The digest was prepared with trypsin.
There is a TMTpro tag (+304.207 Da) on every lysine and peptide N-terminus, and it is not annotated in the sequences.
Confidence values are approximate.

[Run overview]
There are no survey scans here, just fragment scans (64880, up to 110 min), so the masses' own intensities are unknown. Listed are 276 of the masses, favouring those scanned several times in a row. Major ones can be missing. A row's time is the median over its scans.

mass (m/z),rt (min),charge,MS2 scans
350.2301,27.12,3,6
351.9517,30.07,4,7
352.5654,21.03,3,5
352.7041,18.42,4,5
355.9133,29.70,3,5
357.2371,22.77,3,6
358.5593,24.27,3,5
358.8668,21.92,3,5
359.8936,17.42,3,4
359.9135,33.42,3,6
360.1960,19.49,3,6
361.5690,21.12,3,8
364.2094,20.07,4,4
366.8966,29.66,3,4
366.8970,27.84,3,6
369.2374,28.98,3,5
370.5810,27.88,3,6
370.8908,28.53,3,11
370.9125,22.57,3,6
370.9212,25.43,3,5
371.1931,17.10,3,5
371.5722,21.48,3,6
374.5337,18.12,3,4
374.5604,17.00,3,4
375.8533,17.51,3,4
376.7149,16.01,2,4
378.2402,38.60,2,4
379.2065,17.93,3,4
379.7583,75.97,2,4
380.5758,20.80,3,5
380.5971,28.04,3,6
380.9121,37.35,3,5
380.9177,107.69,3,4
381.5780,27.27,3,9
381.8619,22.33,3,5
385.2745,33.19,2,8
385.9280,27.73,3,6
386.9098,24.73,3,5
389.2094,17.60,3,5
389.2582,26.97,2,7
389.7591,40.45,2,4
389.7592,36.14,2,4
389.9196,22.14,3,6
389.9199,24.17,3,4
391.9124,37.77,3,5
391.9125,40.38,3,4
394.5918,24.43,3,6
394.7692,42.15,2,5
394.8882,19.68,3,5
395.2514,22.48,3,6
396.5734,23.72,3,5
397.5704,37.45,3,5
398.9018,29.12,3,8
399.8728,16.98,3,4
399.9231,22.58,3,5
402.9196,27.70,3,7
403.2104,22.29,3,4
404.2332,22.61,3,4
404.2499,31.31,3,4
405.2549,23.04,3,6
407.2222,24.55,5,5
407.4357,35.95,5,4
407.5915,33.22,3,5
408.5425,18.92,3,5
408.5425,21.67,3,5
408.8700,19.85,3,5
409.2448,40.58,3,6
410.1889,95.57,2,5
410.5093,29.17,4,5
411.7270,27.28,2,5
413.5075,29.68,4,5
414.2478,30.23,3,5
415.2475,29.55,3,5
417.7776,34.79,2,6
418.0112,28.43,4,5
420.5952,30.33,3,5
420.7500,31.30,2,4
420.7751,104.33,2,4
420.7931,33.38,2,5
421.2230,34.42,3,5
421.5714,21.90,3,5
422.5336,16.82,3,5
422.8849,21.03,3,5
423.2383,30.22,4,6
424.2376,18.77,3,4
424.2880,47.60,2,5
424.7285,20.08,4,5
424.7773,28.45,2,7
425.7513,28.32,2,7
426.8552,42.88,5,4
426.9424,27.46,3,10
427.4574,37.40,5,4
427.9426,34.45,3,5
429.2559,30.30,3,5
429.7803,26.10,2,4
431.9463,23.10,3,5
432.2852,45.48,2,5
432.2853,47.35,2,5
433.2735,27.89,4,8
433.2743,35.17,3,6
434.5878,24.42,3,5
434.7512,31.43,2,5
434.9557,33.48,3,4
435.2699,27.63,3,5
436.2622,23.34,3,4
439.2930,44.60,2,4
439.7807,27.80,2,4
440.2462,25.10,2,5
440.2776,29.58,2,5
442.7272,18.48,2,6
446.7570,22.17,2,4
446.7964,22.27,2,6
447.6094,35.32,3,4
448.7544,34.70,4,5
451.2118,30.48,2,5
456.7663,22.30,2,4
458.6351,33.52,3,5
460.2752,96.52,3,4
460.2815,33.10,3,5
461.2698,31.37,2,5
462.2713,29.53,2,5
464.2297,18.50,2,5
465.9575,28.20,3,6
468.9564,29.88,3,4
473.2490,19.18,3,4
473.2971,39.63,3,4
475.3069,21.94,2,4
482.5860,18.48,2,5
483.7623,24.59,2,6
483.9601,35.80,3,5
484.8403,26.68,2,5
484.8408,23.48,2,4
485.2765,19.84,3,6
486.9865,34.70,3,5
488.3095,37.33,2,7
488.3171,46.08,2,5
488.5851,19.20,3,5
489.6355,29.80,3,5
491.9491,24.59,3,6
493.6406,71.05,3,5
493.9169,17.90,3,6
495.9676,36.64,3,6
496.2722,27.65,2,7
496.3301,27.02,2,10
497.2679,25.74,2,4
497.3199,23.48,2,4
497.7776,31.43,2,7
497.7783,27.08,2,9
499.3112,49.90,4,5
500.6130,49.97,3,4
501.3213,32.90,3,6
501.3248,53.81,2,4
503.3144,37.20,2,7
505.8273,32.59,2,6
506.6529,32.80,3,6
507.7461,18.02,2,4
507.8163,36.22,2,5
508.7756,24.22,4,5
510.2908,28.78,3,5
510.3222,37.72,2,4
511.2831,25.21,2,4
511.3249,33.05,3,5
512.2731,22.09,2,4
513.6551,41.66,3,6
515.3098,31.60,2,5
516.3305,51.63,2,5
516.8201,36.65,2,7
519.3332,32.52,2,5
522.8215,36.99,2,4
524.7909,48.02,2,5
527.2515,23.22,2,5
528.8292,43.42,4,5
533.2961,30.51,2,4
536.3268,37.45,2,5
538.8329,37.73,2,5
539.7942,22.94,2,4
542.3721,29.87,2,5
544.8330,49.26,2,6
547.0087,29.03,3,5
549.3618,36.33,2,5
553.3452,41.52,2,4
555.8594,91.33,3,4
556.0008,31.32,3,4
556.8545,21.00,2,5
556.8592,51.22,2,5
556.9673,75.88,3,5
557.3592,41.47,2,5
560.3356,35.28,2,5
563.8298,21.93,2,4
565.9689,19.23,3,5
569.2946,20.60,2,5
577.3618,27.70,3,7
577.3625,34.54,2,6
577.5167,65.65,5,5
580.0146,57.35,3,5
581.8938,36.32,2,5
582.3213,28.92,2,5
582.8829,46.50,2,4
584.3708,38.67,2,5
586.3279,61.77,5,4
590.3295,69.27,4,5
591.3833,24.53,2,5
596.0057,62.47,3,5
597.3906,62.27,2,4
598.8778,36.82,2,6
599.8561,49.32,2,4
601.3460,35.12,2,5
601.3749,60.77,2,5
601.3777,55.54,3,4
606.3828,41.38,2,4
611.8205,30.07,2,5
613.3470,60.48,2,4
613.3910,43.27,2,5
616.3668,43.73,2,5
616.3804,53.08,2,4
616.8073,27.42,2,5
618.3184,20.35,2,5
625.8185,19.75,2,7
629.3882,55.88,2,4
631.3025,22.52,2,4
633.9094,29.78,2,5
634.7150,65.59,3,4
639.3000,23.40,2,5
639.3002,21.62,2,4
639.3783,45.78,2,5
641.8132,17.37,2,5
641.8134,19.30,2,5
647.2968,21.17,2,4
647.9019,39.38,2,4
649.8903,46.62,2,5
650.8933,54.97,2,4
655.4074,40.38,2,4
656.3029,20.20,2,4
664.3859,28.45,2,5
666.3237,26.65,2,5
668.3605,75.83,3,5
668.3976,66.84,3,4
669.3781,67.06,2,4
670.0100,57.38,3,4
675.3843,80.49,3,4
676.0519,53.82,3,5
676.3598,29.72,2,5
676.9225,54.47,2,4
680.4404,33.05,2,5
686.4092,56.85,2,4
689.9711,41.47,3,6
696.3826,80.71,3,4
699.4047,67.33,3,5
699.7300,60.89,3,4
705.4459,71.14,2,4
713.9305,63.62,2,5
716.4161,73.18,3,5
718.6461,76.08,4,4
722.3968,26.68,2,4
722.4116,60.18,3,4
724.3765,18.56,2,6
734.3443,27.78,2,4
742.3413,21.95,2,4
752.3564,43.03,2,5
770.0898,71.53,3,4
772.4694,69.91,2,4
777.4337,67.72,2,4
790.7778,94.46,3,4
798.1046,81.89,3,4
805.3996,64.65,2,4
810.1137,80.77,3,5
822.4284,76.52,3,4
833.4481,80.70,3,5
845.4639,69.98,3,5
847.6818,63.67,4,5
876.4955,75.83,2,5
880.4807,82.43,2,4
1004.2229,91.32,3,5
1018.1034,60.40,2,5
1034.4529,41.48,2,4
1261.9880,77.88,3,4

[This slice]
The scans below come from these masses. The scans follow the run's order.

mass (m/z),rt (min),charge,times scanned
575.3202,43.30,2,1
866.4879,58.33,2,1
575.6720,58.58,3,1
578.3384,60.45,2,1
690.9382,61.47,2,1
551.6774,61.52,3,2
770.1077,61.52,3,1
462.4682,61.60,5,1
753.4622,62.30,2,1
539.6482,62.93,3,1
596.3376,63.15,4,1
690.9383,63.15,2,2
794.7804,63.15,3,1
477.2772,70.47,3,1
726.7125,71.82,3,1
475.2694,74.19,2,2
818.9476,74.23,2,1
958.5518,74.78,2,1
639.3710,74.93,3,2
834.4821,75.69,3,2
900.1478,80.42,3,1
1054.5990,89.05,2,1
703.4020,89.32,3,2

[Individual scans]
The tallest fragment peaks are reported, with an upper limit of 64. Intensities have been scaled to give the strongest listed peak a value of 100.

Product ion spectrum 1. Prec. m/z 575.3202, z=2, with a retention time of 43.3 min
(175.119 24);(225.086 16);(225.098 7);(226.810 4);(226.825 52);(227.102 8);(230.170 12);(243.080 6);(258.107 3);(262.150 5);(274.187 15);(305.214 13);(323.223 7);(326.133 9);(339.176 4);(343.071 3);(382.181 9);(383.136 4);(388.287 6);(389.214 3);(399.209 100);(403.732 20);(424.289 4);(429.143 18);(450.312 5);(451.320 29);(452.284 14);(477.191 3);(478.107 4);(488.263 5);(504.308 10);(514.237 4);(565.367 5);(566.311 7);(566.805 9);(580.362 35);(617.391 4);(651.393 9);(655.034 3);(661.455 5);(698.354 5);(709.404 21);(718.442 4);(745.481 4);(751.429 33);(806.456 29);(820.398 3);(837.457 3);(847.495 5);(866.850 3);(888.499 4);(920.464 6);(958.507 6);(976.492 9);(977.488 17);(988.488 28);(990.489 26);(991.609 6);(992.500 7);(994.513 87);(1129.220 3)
Peak assignments: y1 +R 175.119, y2 +S 262.150, y3 +H 399.209, y4 +D 514.237, y6 +LA 698.354, b1 +F 452.284, b2 +L 565.367, b4 +AD 751.429, b6(2+) +HS 488.263, y3-NH3 382.181, a1 424.289, precursor-H2O(2+) 566.311, precursor-NH3(2+) 566.805, cleaved tag 305.214
Top hit: FLADHSR 99%

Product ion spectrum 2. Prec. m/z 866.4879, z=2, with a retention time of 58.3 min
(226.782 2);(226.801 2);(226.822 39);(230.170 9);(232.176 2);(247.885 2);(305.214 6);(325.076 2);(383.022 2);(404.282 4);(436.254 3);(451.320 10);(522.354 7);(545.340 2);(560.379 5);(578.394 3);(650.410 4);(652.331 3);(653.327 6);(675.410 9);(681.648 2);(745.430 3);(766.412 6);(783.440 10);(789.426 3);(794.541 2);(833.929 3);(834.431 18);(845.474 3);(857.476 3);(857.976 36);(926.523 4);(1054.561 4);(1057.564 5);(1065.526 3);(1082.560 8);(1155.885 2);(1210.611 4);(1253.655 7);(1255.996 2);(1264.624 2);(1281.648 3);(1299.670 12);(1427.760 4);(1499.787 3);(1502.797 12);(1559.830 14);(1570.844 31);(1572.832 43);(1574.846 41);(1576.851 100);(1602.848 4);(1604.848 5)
Peak assignments: y1 +K 451.320, y2 +A 522.354, y3 +Q 650.410, y5 +FE 926.523, y6 +M 1057.564, b1 +V 404.282, b2 +R 560.379, b3 +D 675.410, b6 +MFE 1082.560, b7 +Q 1210.611, b8 +A 1281.648, b4-NH3 789.426, b6-NH3 1065.526, b8-NH3 1264.624, a6 1054.561, a8 1253.655, precursor-H2O(2+) 857.476, precursor-NH3(2+) 857.976, cleaved tag 305.214
Top hit: VRDMFEQAK 99%

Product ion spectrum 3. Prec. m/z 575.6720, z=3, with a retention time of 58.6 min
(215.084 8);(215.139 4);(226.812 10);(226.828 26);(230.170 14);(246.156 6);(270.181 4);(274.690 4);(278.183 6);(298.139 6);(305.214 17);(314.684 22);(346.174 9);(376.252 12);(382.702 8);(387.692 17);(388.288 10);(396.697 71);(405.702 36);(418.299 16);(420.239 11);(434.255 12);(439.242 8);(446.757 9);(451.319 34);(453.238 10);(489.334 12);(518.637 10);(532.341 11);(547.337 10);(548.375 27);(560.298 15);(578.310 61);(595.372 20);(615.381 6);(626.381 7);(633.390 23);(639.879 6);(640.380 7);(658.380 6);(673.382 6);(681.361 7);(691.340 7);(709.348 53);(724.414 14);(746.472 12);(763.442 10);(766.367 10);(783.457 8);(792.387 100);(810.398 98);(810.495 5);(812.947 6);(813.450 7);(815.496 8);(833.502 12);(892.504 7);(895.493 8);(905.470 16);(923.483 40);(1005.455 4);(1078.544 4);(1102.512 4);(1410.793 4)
Peak assignments: y1 +K 451.319, y3 +GS 595.372, y4 +E 724.414, y6 +PA 892.504, y6(2+) 446.757, b1 +L 418.299, b2 +N 532.341, b3 +T 633.390, b4 +L 746.472, b5 +S 833.502, b3-H2O 615.381, b5-H2O 815.496, cleaved tag 305.214
Top hit: LNTLSPAEGSK 99%

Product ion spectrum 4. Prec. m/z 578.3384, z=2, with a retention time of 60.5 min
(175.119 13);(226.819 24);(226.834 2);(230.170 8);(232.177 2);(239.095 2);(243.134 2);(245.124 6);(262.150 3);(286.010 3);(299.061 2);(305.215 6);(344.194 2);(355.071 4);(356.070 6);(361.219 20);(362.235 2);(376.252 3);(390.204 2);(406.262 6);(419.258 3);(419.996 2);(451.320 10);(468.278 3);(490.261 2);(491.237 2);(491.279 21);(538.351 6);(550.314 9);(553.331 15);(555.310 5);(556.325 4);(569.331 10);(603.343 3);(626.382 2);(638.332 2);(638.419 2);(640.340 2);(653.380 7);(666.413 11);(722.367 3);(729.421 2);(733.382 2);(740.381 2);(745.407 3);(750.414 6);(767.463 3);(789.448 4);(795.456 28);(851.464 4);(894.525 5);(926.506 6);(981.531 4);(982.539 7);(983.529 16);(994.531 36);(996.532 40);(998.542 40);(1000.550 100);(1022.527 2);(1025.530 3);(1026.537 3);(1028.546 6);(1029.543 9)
Peak assignments: y1 +R 175.119, y2 +S 262.150, y3 +V 361.219, y4 +E 490.261, y5 +L 603.343, y6 +F 750.414, b1 +T 406.262, b2 +F 553.331, b3 +L 666.413, b4 +E 795.456, b5 +V 894.525, y2-NH3 245.124, y3-NH3 344.194, y6-NH3 733.382, a3 638.419, a4 767.463, precursor-H2O(2+) 569.331, internal-FLE 390.204, cleaved tag 305.215
Top hit: TFLEVSR 99%

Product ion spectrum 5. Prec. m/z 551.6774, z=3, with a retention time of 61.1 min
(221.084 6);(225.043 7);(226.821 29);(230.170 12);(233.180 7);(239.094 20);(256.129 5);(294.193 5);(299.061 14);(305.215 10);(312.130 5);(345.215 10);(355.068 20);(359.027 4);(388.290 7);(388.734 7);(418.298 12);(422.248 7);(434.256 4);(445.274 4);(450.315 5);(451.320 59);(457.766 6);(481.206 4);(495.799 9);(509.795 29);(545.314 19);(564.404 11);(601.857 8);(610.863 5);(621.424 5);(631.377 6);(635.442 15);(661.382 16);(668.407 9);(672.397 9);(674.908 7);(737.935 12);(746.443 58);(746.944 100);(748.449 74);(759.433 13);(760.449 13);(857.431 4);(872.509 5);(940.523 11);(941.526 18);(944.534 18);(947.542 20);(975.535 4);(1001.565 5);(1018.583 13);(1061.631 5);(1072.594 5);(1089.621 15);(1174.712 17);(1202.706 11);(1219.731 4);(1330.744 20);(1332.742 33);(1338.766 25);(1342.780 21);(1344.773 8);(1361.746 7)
Peak assignments: y1 +K 451.320, y2 +I 564.404, y3 +A 635.442, b1 +L 418.298, b3(2+) +RD 345.215, b4(2+) +S 388.734, b5(2+) +I 445.274, b6 +E 1018.583, b6(2+) 509.795, b7 +A 1089.621, b7(2+) 545.314, b8 +I 1202.706, b8(2+) 601.857, b3-NH3 672.397, b4-NH3 759.433, b5-NH3 872.509, b6-NH3 1001.565, b7-NH3 1072.594, a7 1061.631, a8 1174.712, cleaved tag 305.215
Top hit: LRDSIEAIK 99%

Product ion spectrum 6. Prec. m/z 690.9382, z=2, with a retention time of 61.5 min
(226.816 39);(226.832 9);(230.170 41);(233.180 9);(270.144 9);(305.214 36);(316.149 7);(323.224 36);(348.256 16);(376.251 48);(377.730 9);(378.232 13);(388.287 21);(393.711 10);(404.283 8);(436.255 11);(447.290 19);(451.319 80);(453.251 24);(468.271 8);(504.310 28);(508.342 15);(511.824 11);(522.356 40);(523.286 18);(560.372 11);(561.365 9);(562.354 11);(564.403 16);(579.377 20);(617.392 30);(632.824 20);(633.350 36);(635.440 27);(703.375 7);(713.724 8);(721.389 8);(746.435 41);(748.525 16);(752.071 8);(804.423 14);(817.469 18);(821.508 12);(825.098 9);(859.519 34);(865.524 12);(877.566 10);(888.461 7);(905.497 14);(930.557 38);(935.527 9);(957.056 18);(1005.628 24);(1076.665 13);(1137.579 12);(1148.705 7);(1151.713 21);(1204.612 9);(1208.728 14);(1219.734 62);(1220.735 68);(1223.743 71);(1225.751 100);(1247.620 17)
Peak assignments: y1 +K 451.319, y2 +A 522.356, y3 +L 635.440, y4 +L 748.525, y5 +E 877.566, y6 +Q 1005.628, b1 +A 376.251, b2 +Q 504.310, b3 +E 633.350, b4 +L 746.435, b5 +L 859.519, b6 +A 930.557, a1 348.256, cleaved tag 305.214
Top hit: AQELLAK 99%

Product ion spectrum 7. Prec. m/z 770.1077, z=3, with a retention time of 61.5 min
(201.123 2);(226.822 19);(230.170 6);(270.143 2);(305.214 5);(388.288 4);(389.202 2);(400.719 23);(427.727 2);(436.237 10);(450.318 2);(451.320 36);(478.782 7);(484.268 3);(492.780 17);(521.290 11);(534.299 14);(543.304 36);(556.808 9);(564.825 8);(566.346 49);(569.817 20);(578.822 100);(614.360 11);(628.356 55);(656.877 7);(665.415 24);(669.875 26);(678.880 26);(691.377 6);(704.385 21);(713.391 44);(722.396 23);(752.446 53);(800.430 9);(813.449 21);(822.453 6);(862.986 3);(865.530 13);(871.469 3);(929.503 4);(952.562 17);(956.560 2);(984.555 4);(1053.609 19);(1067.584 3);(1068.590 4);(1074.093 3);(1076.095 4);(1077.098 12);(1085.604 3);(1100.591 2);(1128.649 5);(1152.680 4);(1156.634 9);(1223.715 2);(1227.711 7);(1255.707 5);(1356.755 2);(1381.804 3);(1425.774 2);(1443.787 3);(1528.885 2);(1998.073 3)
Peak assignments: y1 +K 451.320, y2 +D 566.346, y3 +V 665.415, y4 +S 752.446, y5 +L 865.530, y6 +S 952.562, y7 +T 1053.609, y8 +V 1152.680, y9 +A 1223.715, b4 800.430, b4(2+) 400.719, b5 +A 871.469, b5(2+) 436.237, b6 +L 984.555, b6(2+) 492.780, b7 +T 1085.604, b7(2+) 543.304, b8 +A 1156.634, b8(2+) 578.822, b9 +V 1255.707, b9(2+) 628.356, b10 +T 1356.755, b10(2+) 678.880, b11 +S 1443.787, b11(2+) 722.396, b13(2+) +LS 822.453, b15(2+) +VD 929.503, b5-NH3(2+) 427.727, b6-NH3(2+) 484.268, b7-H2O 1067.584, b7-H2O(2+) 534.299, b8-H2O(2+) 569.817, b10-H2O(2+) 669.875, b11-H2O 1425.774, b11-H2O(2+) 713.391, b13-H2O(2+) 813.449, b14-H2O(2+) 862.986, a6 956.560, a8 1128.649, a9 1227.711, internal-VT 201.123, internal-TSLS 389.202, cleaved tag 305.214
Top hit: RSHDALTAVTSLSVDK 99%

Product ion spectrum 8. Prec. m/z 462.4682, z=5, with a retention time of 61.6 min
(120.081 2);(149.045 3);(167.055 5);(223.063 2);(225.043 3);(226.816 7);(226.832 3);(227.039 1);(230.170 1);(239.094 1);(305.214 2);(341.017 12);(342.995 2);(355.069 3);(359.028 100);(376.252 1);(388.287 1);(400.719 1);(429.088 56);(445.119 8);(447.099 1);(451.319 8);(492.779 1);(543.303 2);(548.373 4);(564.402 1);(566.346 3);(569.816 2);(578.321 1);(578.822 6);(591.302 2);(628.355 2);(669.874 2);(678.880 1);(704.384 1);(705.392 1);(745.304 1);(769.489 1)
Same neutral mass as scan 7, in a different charge state and at about the same time. Shared peaks include scan 7's b4(2+), b6(2+), b7(2+), b8(2+), b9(2+), b10(2+), y1 and y2.
Peak assignments: y1 +K 451.319, y2 +D 566.346, b4(2+) 400.719, b6(2+) +AL 492.779, b7(2+) +T 543.303, b8(2+) +A 578.822, b9(2+) +V 628.355, b10(2+) +T 678.880, b8-H2O(2+) 569.816, b10-H2O(2+) 669.874, cleaved tag 305.214
Top hit: RSHDALTAVTSLSVDK 90%

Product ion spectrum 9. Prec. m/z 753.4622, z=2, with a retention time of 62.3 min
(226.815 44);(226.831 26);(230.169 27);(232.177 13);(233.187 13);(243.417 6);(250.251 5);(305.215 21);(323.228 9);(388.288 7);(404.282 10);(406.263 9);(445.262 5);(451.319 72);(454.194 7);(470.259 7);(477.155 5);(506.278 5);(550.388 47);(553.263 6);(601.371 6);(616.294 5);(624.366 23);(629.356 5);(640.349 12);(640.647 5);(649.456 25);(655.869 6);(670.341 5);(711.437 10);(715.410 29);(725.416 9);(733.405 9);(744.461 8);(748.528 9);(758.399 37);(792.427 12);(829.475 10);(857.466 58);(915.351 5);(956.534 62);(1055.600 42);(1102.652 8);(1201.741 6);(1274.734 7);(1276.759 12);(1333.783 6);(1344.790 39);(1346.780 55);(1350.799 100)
Peak assignments: y1 +K 451.319, y2 +V 550.388, y3 +V 649.456, y4 +V 748.528, b1 +V 404.282, b4 +D(-h2o)GA 629.356, b5 +E 758.399, b6 +V 857.466, b7 +V 956.534, b8 +V 1055.600, a6 829.475, precursor-H2O(2+) 744.461, cleaved tag 305.215
Top hit: VD(-h2o)GAEVVVK 85%; alternatively other 15%

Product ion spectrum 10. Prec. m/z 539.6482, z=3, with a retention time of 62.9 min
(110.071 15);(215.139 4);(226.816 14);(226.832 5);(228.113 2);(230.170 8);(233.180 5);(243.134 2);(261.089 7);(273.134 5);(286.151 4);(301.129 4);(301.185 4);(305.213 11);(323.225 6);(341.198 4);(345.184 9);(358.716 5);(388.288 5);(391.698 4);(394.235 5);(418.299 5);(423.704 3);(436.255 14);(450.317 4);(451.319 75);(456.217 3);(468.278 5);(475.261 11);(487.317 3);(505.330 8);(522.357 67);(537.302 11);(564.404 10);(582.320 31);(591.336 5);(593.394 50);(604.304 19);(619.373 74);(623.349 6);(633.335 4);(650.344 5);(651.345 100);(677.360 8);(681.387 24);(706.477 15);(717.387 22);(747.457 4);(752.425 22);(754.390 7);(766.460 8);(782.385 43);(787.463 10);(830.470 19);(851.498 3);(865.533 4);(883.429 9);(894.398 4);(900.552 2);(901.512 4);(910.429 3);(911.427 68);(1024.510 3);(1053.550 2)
Peak assignments: y4 475.261, y5 +E 604.304, y6 +L 717.387, y7 +L 830.470, y8 +A 901.512, b1 +L 418.299, b2 +S 505.330, b3 +N 619.373, b5 +PA 787.463, b6 +L 900.552, y2-NH3 286.151, b2-H2O 487.317, cleaved tag 305.213
Top hit: LSNPALLETAQR 99%
Probable second peptide in the scan: MTNMELAAK, charge 3, m/z 539.64; its peaks: y1 451.319, y2 522.357, b2 537.302, y3 593.394, b3 651.345, y4 706.477, b4 782.385, b5 911.427, b6 1024.510

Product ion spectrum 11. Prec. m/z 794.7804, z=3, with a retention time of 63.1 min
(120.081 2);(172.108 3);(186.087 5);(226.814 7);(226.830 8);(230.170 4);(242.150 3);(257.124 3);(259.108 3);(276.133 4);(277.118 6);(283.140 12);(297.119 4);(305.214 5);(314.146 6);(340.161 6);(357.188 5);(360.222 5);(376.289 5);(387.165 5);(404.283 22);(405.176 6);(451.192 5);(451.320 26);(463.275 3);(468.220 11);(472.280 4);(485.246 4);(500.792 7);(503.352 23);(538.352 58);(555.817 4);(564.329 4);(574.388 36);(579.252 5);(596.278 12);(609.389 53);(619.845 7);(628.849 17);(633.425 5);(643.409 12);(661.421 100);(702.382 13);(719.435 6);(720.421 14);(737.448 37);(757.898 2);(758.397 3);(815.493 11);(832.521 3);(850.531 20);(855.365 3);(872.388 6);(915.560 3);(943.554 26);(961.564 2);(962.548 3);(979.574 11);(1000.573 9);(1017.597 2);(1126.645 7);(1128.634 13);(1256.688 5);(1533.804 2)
Peak assignments: y1 +K 451.320, y2 +S 538.352, y3 +A 609.389, y4 +Q 737.448, y5 +I 850.531, y6 +E 979.574, y7 +F 1126.645, b1 +V 404.283, b2 +V 503.352, b3 +A 574.388, b4 +S 661.421, b6 +PG 815.493, b7 +Q 943.554, b8 +G 1000.573, b9 +Q 1128.634, b10 +Q 1256.688, y4-H2O 719.435, y4-NH3 720.421, y4-H2O(2+) 360.222, y5-H2O 832.521, y6-H2O 961.564, y6-NH3 962.548, b4-H2O 643.409, a1 376.289, a4 633.425, a7 915.560, internal-GQ 186.087, internal-IQ 242.150, internal-QQ 257.124, internal-FE-H2O 259.108, internal-QF 276.133, internal-FE 277.118, internal-PGQ 283.140, internal-QGQ 314.146, internal-PGQG 340.161, internal-QFE-H2O 387.165, internal-QFE 405.176, internal-PGQGQ 468.220, internal-PGQGQQ 596.278, F immonium 120.081, cleaved tag 305.214
Top hit: VVASPGQGQQFEIQASK 99%

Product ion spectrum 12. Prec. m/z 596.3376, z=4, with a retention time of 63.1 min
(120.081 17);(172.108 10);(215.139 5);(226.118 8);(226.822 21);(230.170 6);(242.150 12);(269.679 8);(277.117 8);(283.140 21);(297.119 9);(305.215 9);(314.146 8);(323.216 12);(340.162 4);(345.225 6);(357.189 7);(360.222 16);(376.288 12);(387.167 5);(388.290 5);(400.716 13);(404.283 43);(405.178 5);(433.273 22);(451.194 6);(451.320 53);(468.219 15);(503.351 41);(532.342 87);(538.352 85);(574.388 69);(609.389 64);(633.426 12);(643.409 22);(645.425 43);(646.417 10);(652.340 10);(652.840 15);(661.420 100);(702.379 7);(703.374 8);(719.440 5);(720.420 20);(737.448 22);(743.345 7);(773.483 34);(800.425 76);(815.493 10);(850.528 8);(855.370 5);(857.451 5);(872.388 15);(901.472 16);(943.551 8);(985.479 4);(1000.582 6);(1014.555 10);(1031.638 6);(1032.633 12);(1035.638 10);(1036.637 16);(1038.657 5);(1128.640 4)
The same neutral mass as scan 11, at another charge and at about the same time. Recurring here: scan 11's b7, b8, b9, y1, y2, y3, y4 and y5.
Peak assignments: y1 +K 451.320, y2 +S 538.352, y2(2+) 269.679, y3 +A 609.389, y4 +Q 737.448, y5 +I 850.528, b1 +V 404.283, b2 +V 503.351, b3 +A 574.388, b4 +S 661.420, b6 +PG 815.493, b7 +Q 943.551, b8 +G 1000.582, b9 +Q 1128.640, y4-H2O 719.440, y4-NH3 720.420, y4-H2O(2+) 360.222, b4-H2O 643.409, a1 376.288, a4 633.426, internal-IQ 242.150, internal-FE 277.117, internal-PGQ 283.140, internal-QGQ 314.146, internal-PGQG 340.162, internal-QFE-H2O 387.167, internal-QFE 405.178, internal-PGQGQ 468.219, F immonium 120.081, cleaved tag 305.215
Top hit: VVASPGQGQQFEIQASK 99%
Probable second peptide in the scan: GAVIQLTPQTEAVR, charge 3, m/z 596.35; its peaks: y3 345.225, b2 433.273, b3 532.342, b4 645.425, y6 703.374, b5 773.483, y7 800.425, y8 901.472, y9 1014.555

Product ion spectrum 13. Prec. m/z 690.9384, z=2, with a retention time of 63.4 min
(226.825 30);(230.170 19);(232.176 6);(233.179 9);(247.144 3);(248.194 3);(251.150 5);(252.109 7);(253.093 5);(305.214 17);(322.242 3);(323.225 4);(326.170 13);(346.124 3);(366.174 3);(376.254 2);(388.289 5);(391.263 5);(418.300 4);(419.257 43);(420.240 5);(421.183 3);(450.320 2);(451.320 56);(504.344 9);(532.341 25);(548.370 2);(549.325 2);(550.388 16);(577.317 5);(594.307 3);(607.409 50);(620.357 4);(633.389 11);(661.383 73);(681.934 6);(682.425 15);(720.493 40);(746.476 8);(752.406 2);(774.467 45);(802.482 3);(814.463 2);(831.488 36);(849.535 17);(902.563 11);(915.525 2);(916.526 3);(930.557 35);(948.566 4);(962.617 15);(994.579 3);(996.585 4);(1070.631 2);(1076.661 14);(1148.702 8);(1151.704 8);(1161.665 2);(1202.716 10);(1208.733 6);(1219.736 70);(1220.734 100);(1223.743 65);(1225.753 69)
Peak assignments: y1 +K 451.320, y2 +V 550.388, y3 +G 607.409, y4 +L 720.493, y5 +E 849.535, y6 +L 962.617, b1 +N 419.257, b2 +L 532.341, b3 +E 661.383, b4 +L 774.467, b5 +G 831.488, b6 +V 930.557, b5-NH3 814.463, a1 391.263, a2 504.344, a3 633.389, a4 746.476, a6 902.563, precursor-H2O(2+) 681.934, precursor-NH3(2+) 682.425, cleaved tag 305.214
Top hit: NLELGVK 99%

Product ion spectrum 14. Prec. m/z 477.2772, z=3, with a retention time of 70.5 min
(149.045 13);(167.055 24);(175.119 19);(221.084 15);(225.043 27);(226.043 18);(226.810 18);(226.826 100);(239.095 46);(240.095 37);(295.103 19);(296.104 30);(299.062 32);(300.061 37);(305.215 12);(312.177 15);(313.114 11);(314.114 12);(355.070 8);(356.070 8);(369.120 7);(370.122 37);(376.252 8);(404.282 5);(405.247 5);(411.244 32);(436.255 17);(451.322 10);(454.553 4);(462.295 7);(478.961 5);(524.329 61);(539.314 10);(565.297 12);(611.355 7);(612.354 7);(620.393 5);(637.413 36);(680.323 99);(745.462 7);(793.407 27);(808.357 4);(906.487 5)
Peak assignments: y1 +R 175.119, y2 +H 312.177, y3 +V 411.244, y4 +L 524.329, y5 +L 637.413, b1 +M 436.255, b2 +E 565.297, b3 +D 680.323, b4 +I 793.407, b5 +L 906.487, cleaved tag 305.215
Top hit: MEDILLVHR 99%

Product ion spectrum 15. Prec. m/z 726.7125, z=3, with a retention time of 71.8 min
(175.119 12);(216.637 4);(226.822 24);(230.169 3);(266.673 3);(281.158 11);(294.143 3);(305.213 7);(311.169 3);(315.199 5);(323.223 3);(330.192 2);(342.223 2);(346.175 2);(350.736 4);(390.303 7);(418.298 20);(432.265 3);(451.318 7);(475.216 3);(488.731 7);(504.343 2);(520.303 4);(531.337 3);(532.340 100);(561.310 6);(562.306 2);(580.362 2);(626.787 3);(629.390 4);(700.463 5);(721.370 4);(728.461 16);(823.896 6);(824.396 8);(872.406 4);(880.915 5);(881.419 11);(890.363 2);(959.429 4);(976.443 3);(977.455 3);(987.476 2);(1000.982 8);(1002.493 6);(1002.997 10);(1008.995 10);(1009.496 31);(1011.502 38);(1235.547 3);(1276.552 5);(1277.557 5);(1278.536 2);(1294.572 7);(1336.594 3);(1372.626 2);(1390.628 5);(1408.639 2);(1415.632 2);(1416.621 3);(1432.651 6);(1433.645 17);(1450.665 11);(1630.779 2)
Peak assignments: y1 +R 175.119, y3 +TR 432.265, y3(2+) 216.637, y4 +E 561.310, y4(2+) 281.158, y7(2+) +WND 488.731, y9(2+) +FE 626.787, y11 +PT 1450.665, y13(2+) +PV 823.896, y14(2+) +N 880.915, b1 +I 418.298, b2 +N 532.340, b3 +P 629.390, b4 +V 728.461, y7-NH3 959.429, y9-NH3 1235.547, y10-NH3 1336.594, y11-H2O 1432.651, y11-NH3 1433.645, y14-NH3(2+) 872.406, a1 390.303, a2 504.343, a4 700.463, internal-NPV 311.169, internal-PTF 346.175, internal-PTFE 475.216, cleaved tag 305.213, y13(2+) iso1 824.396
Top hit: INPVPTFEWNDETRR 99%

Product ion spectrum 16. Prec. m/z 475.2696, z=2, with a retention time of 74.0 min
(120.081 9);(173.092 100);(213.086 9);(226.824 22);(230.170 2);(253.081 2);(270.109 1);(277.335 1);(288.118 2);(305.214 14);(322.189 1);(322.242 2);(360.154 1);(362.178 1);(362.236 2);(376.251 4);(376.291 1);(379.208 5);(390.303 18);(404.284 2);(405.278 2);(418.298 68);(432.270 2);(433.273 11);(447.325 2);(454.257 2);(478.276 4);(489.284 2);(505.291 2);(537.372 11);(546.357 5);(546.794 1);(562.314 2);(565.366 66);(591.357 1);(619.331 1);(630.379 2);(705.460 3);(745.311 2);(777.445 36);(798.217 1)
Peak assignments: none
Top hit: no reliable match

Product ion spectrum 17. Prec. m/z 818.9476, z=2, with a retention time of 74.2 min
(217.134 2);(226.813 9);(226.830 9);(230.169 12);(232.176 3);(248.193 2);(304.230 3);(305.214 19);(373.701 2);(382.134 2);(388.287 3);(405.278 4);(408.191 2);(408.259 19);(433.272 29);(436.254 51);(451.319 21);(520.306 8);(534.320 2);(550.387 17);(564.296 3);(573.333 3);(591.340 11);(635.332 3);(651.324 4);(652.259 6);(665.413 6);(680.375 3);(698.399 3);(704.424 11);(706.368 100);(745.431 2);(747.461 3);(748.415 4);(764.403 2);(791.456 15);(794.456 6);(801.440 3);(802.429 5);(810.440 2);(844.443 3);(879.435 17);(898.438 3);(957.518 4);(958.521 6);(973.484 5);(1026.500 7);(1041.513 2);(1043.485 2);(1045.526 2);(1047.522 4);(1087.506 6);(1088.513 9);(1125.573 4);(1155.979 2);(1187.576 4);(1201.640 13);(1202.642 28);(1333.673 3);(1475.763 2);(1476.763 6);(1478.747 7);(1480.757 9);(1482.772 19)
Peak assignments: y1 +K 451.319, y2 +V 550.387, y3 +D 665.413, y4 +E 794.456, y5 +Y 957.518, y7 +PF 1201.640, b1 +M 436.254, b3 +PF 680.375, b6 +YED 1087.506, a1 408.259, precursor-NH3(2+) 810.440, internal-PFY 408.191, internal-PFYED 652.259, cleaved tag 305.214
Top hit: MPFYEDVK 99%

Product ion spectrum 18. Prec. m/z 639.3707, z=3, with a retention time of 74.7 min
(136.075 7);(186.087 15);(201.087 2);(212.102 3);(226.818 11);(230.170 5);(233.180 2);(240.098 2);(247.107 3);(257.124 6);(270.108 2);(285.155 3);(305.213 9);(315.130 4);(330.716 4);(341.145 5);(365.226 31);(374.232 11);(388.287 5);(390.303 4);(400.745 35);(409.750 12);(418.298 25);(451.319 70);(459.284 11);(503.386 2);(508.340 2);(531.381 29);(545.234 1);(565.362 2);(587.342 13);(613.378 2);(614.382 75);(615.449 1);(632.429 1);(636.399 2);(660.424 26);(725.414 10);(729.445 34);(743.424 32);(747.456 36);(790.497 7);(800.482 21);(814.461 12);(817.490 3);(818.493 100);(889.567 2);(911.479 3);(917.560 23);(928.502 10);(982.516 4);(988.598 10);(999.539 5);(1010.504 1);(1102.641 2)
Peak assignments: y1 +K 451.319, y2 +Y 614.382, y3 +E 743.424, y4 +A 814.461, y5 +N 928.502, y6 +A 999.539, b1 +L 418.298, b2 +I 531.381, b3 +E 660.424, b4 +S 747.456, b5 +A 818.493, b6 +V 917.560, b7 +A 988.598, b8 +N 1102.641, y3-H2O 725.414, y5-NH3 911.479, y6-NH3 982.516, b4-H2O 729.445, b5-H2O 800.482, a1 390.303, a2 503.386, a3 632.429, a5 790.497, a6 889.567, internal-AN 186.087, internal-AE 201.087, internal-ANA 257.124, internal-VAN 285.155, internal-NAE 315.130, Y immonium 136.075, cleaved tag 305.213
Top hit: LIESAVANAEYK 99%

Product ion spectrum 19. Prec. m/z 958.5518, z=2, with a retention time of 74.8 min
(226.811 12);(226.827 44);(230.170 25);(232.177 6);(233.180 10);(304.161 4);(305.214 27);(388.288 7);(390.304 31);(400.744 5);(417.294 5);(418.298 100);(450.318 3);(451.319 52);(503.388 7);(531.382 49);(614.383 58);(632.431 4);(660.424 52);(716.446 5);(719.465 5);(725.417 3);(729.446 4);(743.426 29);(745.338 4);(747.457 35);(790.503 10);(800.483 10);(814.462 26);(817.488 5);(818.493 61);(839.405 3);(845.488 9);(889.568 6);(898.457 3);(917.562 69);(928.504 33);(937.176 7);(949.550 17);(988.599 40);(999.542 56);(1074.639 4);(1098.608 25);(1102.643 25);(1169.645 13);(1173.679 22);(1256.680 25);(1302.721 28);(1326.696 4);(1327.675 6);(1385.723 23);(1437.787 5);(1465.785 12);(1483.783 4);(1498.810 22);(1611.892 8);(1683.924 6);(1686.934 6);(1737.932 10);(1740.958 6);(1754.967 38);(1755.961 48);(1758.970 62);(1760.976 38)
Same neutral mass as scan 18, in a different charge state and at about the same time. The peaks in common include scan 18's b7, b8, y1, y2, y3, y4, y5 and y6.
Peak assignments: y1 +K 451.319, y2 +Y 614.383, y3 +E 743.426, y4 +A 814.462, y5 +N 928.504, y6 +A 999.542, y7 +V 1098.608, y8 +A 1169.645, y9 +S 1256.680, y10 +E 1385.723, y11 +I 1498.810, b1 +L 418.298, b2 +I 531.382, b3 +E 660.424, b4 +S 747.457, b5 +A 818.493, b6 +V 917.562, b7 +A 988.599, b8 +N 1102.643, b9 +A 1173.679, b10 +E 1302.721, b11 +Y 1465.785, y3-H2O 725.417, b4-H2O 729.446, b5-H2O 800.483, a1 390.304, a2 503.388, a3 632.431, a4 719.465, a5 790.503, a6 889.568, a11 1437.787, precursor-H2O(2+) 949.550, cleaved tag 305.214
Top hit: LIESAVANAEYK 99%

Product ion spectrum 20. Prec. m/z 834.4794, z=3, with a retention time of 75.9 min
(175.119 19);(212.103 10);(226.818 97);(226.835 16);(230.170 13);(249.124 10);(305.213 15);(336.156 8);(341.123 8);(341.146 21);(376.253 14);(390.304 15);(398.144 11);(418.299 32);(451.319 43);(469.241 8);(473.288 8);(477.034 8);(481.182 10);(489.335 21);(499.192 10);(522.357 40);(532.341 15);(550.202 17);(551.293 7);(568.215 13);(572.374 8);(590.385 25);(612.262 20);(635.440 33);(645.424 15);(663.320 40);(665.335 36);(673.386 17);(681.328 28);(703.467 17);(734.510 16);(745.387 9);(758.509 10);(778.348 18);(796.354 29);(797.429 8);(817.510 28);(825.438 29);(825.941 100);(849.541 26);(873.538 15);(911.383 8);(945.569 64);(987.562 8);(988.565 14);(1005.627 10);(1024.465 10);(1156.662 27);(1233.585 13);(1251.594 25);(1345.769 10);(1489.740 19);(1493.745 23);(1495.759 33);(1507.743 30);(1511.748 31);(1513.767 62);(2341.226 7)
Peak assignments: y1 +K 451.319, y2 +A 522.357, y3 +L 635.440, y4 +V 734.510, y5 +D 849.541, y7 +GV 1005.627, y10 +PQD 1345.769, y10(2+) 673.386, b1 +A 376.253, b2 +I 489.335, b3 +T 590.385, b4 +L 703.467, b5 +N 817.510, b6 +Q 945.569, b8 +PN 1156.662, b3-H2O 572.374, internal-PQD 341.146, internal-PQDGVD 612.262, cleaved tag 305.213
Top hit: AITLNQPNPQDGVDVLAK 99%

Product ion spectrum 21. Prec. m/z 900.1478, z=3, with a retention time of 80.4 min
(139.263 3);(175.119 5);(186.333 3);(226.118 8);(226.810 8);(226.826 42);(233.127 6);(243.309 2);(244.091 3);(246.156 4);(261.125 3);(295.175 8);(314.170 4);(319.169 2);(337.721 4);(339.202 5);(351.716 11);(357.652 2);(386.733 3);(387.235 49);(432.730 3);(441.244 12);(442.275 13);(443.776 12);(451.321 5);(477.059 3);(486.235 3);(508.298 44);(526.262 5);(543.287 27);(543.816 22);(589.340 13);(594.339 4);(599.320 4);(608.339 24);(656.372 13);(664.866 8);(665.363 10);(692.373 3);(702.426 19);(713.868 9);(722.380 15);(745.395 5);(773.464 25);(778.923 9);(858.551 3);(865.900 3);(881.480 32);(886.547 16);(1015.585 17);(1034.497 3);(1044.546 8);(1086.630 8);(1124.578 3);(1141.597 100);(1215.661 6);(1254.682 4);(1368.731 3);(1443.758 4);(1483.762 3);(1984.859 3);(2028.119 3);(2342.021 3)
Peak assignments: y1 +R 175.119, y2 +A 246.156, y5 +PAE 543.287, y6 +L 656.372, y8 +PQ 881.480, y8(2+) 441.244, y9 +Y 1044.546, y10 +P 1141.597, y11 +L 1254.682, y12 +N 1368.731, b1 +H 442.275, b2 +F 589.340, b2(2+) 295.175, b3 +L 702.426, b3(2+) 351.716, b4 +A 773.464, b4(2+) 387.235, b5 +L 886.547, b5(2+) 443.776, b6 +E 1015.585, b6(2+) 508.298, b7 +A 1086.630, b7(2+) 543.816, b8 +E 1215.661, b8(2+) 608.339, b9(2+) +N 665.363, b10 +N 1443.758, b10(2+) 722.380, b11(2+) +L 778.923, y5-NH3 526.262, y8-NH3(2+) 432.730, y10-NH3 1124.578, b10-NH3(2+) 713.868, a5 858.551, internal-PQ 226.118, internal-PY-CO 233.127, internal-EN 244.091, internal-PY 261.125, internal-ALE 314.170, internal-PQL 339.202, internal-PYPQ 486.235, internal-PYPQL 599.320
Top hit: HFLALEAENNLPYPQLPAEAR isolated at M+1 99%

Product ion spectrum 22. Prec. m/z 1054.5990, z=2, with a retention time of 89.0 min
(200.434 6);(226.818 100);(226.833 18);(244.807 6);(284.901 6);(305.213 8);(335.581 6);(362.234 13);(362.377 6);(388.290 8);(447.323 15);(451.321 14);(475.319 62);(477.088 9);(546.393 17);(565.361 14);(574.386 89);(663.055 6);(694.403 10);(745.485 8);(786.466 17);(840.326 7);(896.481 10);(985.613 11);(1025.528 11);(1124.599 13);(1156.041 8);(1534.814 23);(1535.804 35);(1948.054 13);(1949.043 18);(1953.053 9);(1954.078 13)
Peak assignments: y1 +K 451.321, y2 +N 565.361, y3 +E 694.403, y5 +AM 896.481, y6 +E 1025.528, y7 +V 1124.599, y11 1534.814, b1 +G 362.234, b2 +L 475.319, b3 +V 574.386, b5 +PD 786.466, a2 447.323, a3 546.393, cleaved tag 305.213, y11 iso1 1535.804
Top hit: GLVPDVVVEAMENK 99%

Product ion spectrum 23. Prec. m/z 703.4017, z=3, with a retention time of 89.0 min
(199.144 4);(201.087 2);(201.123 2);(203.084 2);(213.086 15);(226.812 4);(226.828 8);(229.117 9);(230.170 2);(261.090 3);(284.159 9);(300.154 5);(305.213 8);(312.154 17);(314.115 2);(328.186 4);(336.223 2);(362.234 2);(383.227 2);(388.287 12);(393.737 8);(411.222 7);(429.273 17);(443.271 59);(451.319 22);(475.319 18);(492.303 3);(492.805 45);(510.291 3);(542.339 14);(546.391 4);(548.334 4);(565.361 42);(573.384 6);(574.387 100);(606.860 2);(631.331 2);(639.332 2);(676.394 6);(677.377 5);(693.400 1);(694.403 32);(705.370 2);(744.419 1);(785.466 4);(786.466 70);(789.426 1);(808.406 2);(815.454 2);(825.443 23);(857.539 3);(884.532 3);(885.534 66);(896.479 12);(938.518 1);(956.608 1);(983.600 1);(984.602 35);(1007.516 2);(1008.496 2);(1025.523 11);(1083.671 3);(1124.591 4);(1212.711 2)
The same neutral mass as scan 22, at another charge and at about the same time. Shared peaks include scan 22's b3, b5, y1, y2, y3, y5, y6 and y7.
Peak assignments: y1 +K 451.319, y2 +N 565.361, y3 +E 694.403, y4 +M 825.443, y5 +A 896.479, y6 +E 1025.523, y7 +V 1124.591, b1 +G 362.234, b2 +L 475.319, b3 +V 574.387, b5 +PD 786.466, b6 +V 885.534, b7 +V 984.602, b8 +V 1083.671, b9 +E 1212.711, y2-NH3 548.334, y3-H2O 676.394, y3-NH3 677.377, y6-H2O 1007.516, y6-NH3 1008.496, a3 546.391, a6 857.539, a7 956.608, internal-VV 199.144, internal-EA 201.087, internal-VE-CO 201.123, internal-AM 203.084, internal-PD 213.086, internal-VE 229.117, internal-ME 261.090, internal-VEA 300.154, internal-VPD 312.154, internal-VVE 328.186, internal-VPDV 411.222, internal-PDVVV 510.291, internal-PDVVVE 639.332, cleaved tag 305.213
Top hit: GLVPDVVVEAMENK 99%

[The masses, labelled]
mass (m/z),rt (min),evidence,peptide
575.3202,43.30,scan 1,FLADHSR
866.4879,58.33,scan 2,VRDMFEQAK
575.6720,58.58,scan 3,LNTLSPAEGSK
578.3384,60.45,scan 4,TFLEVSR
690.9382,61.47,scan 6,AQELLAK
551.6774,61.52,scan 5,LRDSIEAIK
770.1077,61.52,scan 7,RSHDALTAVTSLSVDK
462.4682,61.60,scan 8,RSHDALTAVTSLSVDK
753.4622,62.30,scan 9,VD(-h2o)GAEVVVK
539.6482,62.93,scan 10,LSNPALLETAQR
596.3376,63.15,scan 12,VVASPGQGQQFEIQASK
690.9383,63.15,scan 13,NLELGVK
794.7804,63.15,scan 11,VVASPGQGQQFEIQASK
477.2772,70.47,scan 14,MEDILLVHR
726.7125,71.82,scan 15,INPVPTFEWNDETRR
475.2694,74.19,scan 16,unlabelled
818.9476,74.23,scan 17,MPFYEDVK
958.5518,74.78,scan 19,LIESAVANAEYK
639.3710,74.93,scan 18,LIESAVANAEYK
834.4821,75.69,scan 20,AITLNQPNPQDGVDVLAK
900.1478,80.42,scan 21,HFLALEAENNLPYPQLPAEAR isolated at M+1
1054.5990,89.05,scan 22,GLVPDVVVEAMENK
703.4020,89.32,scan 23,GLVPDVVVEAMENK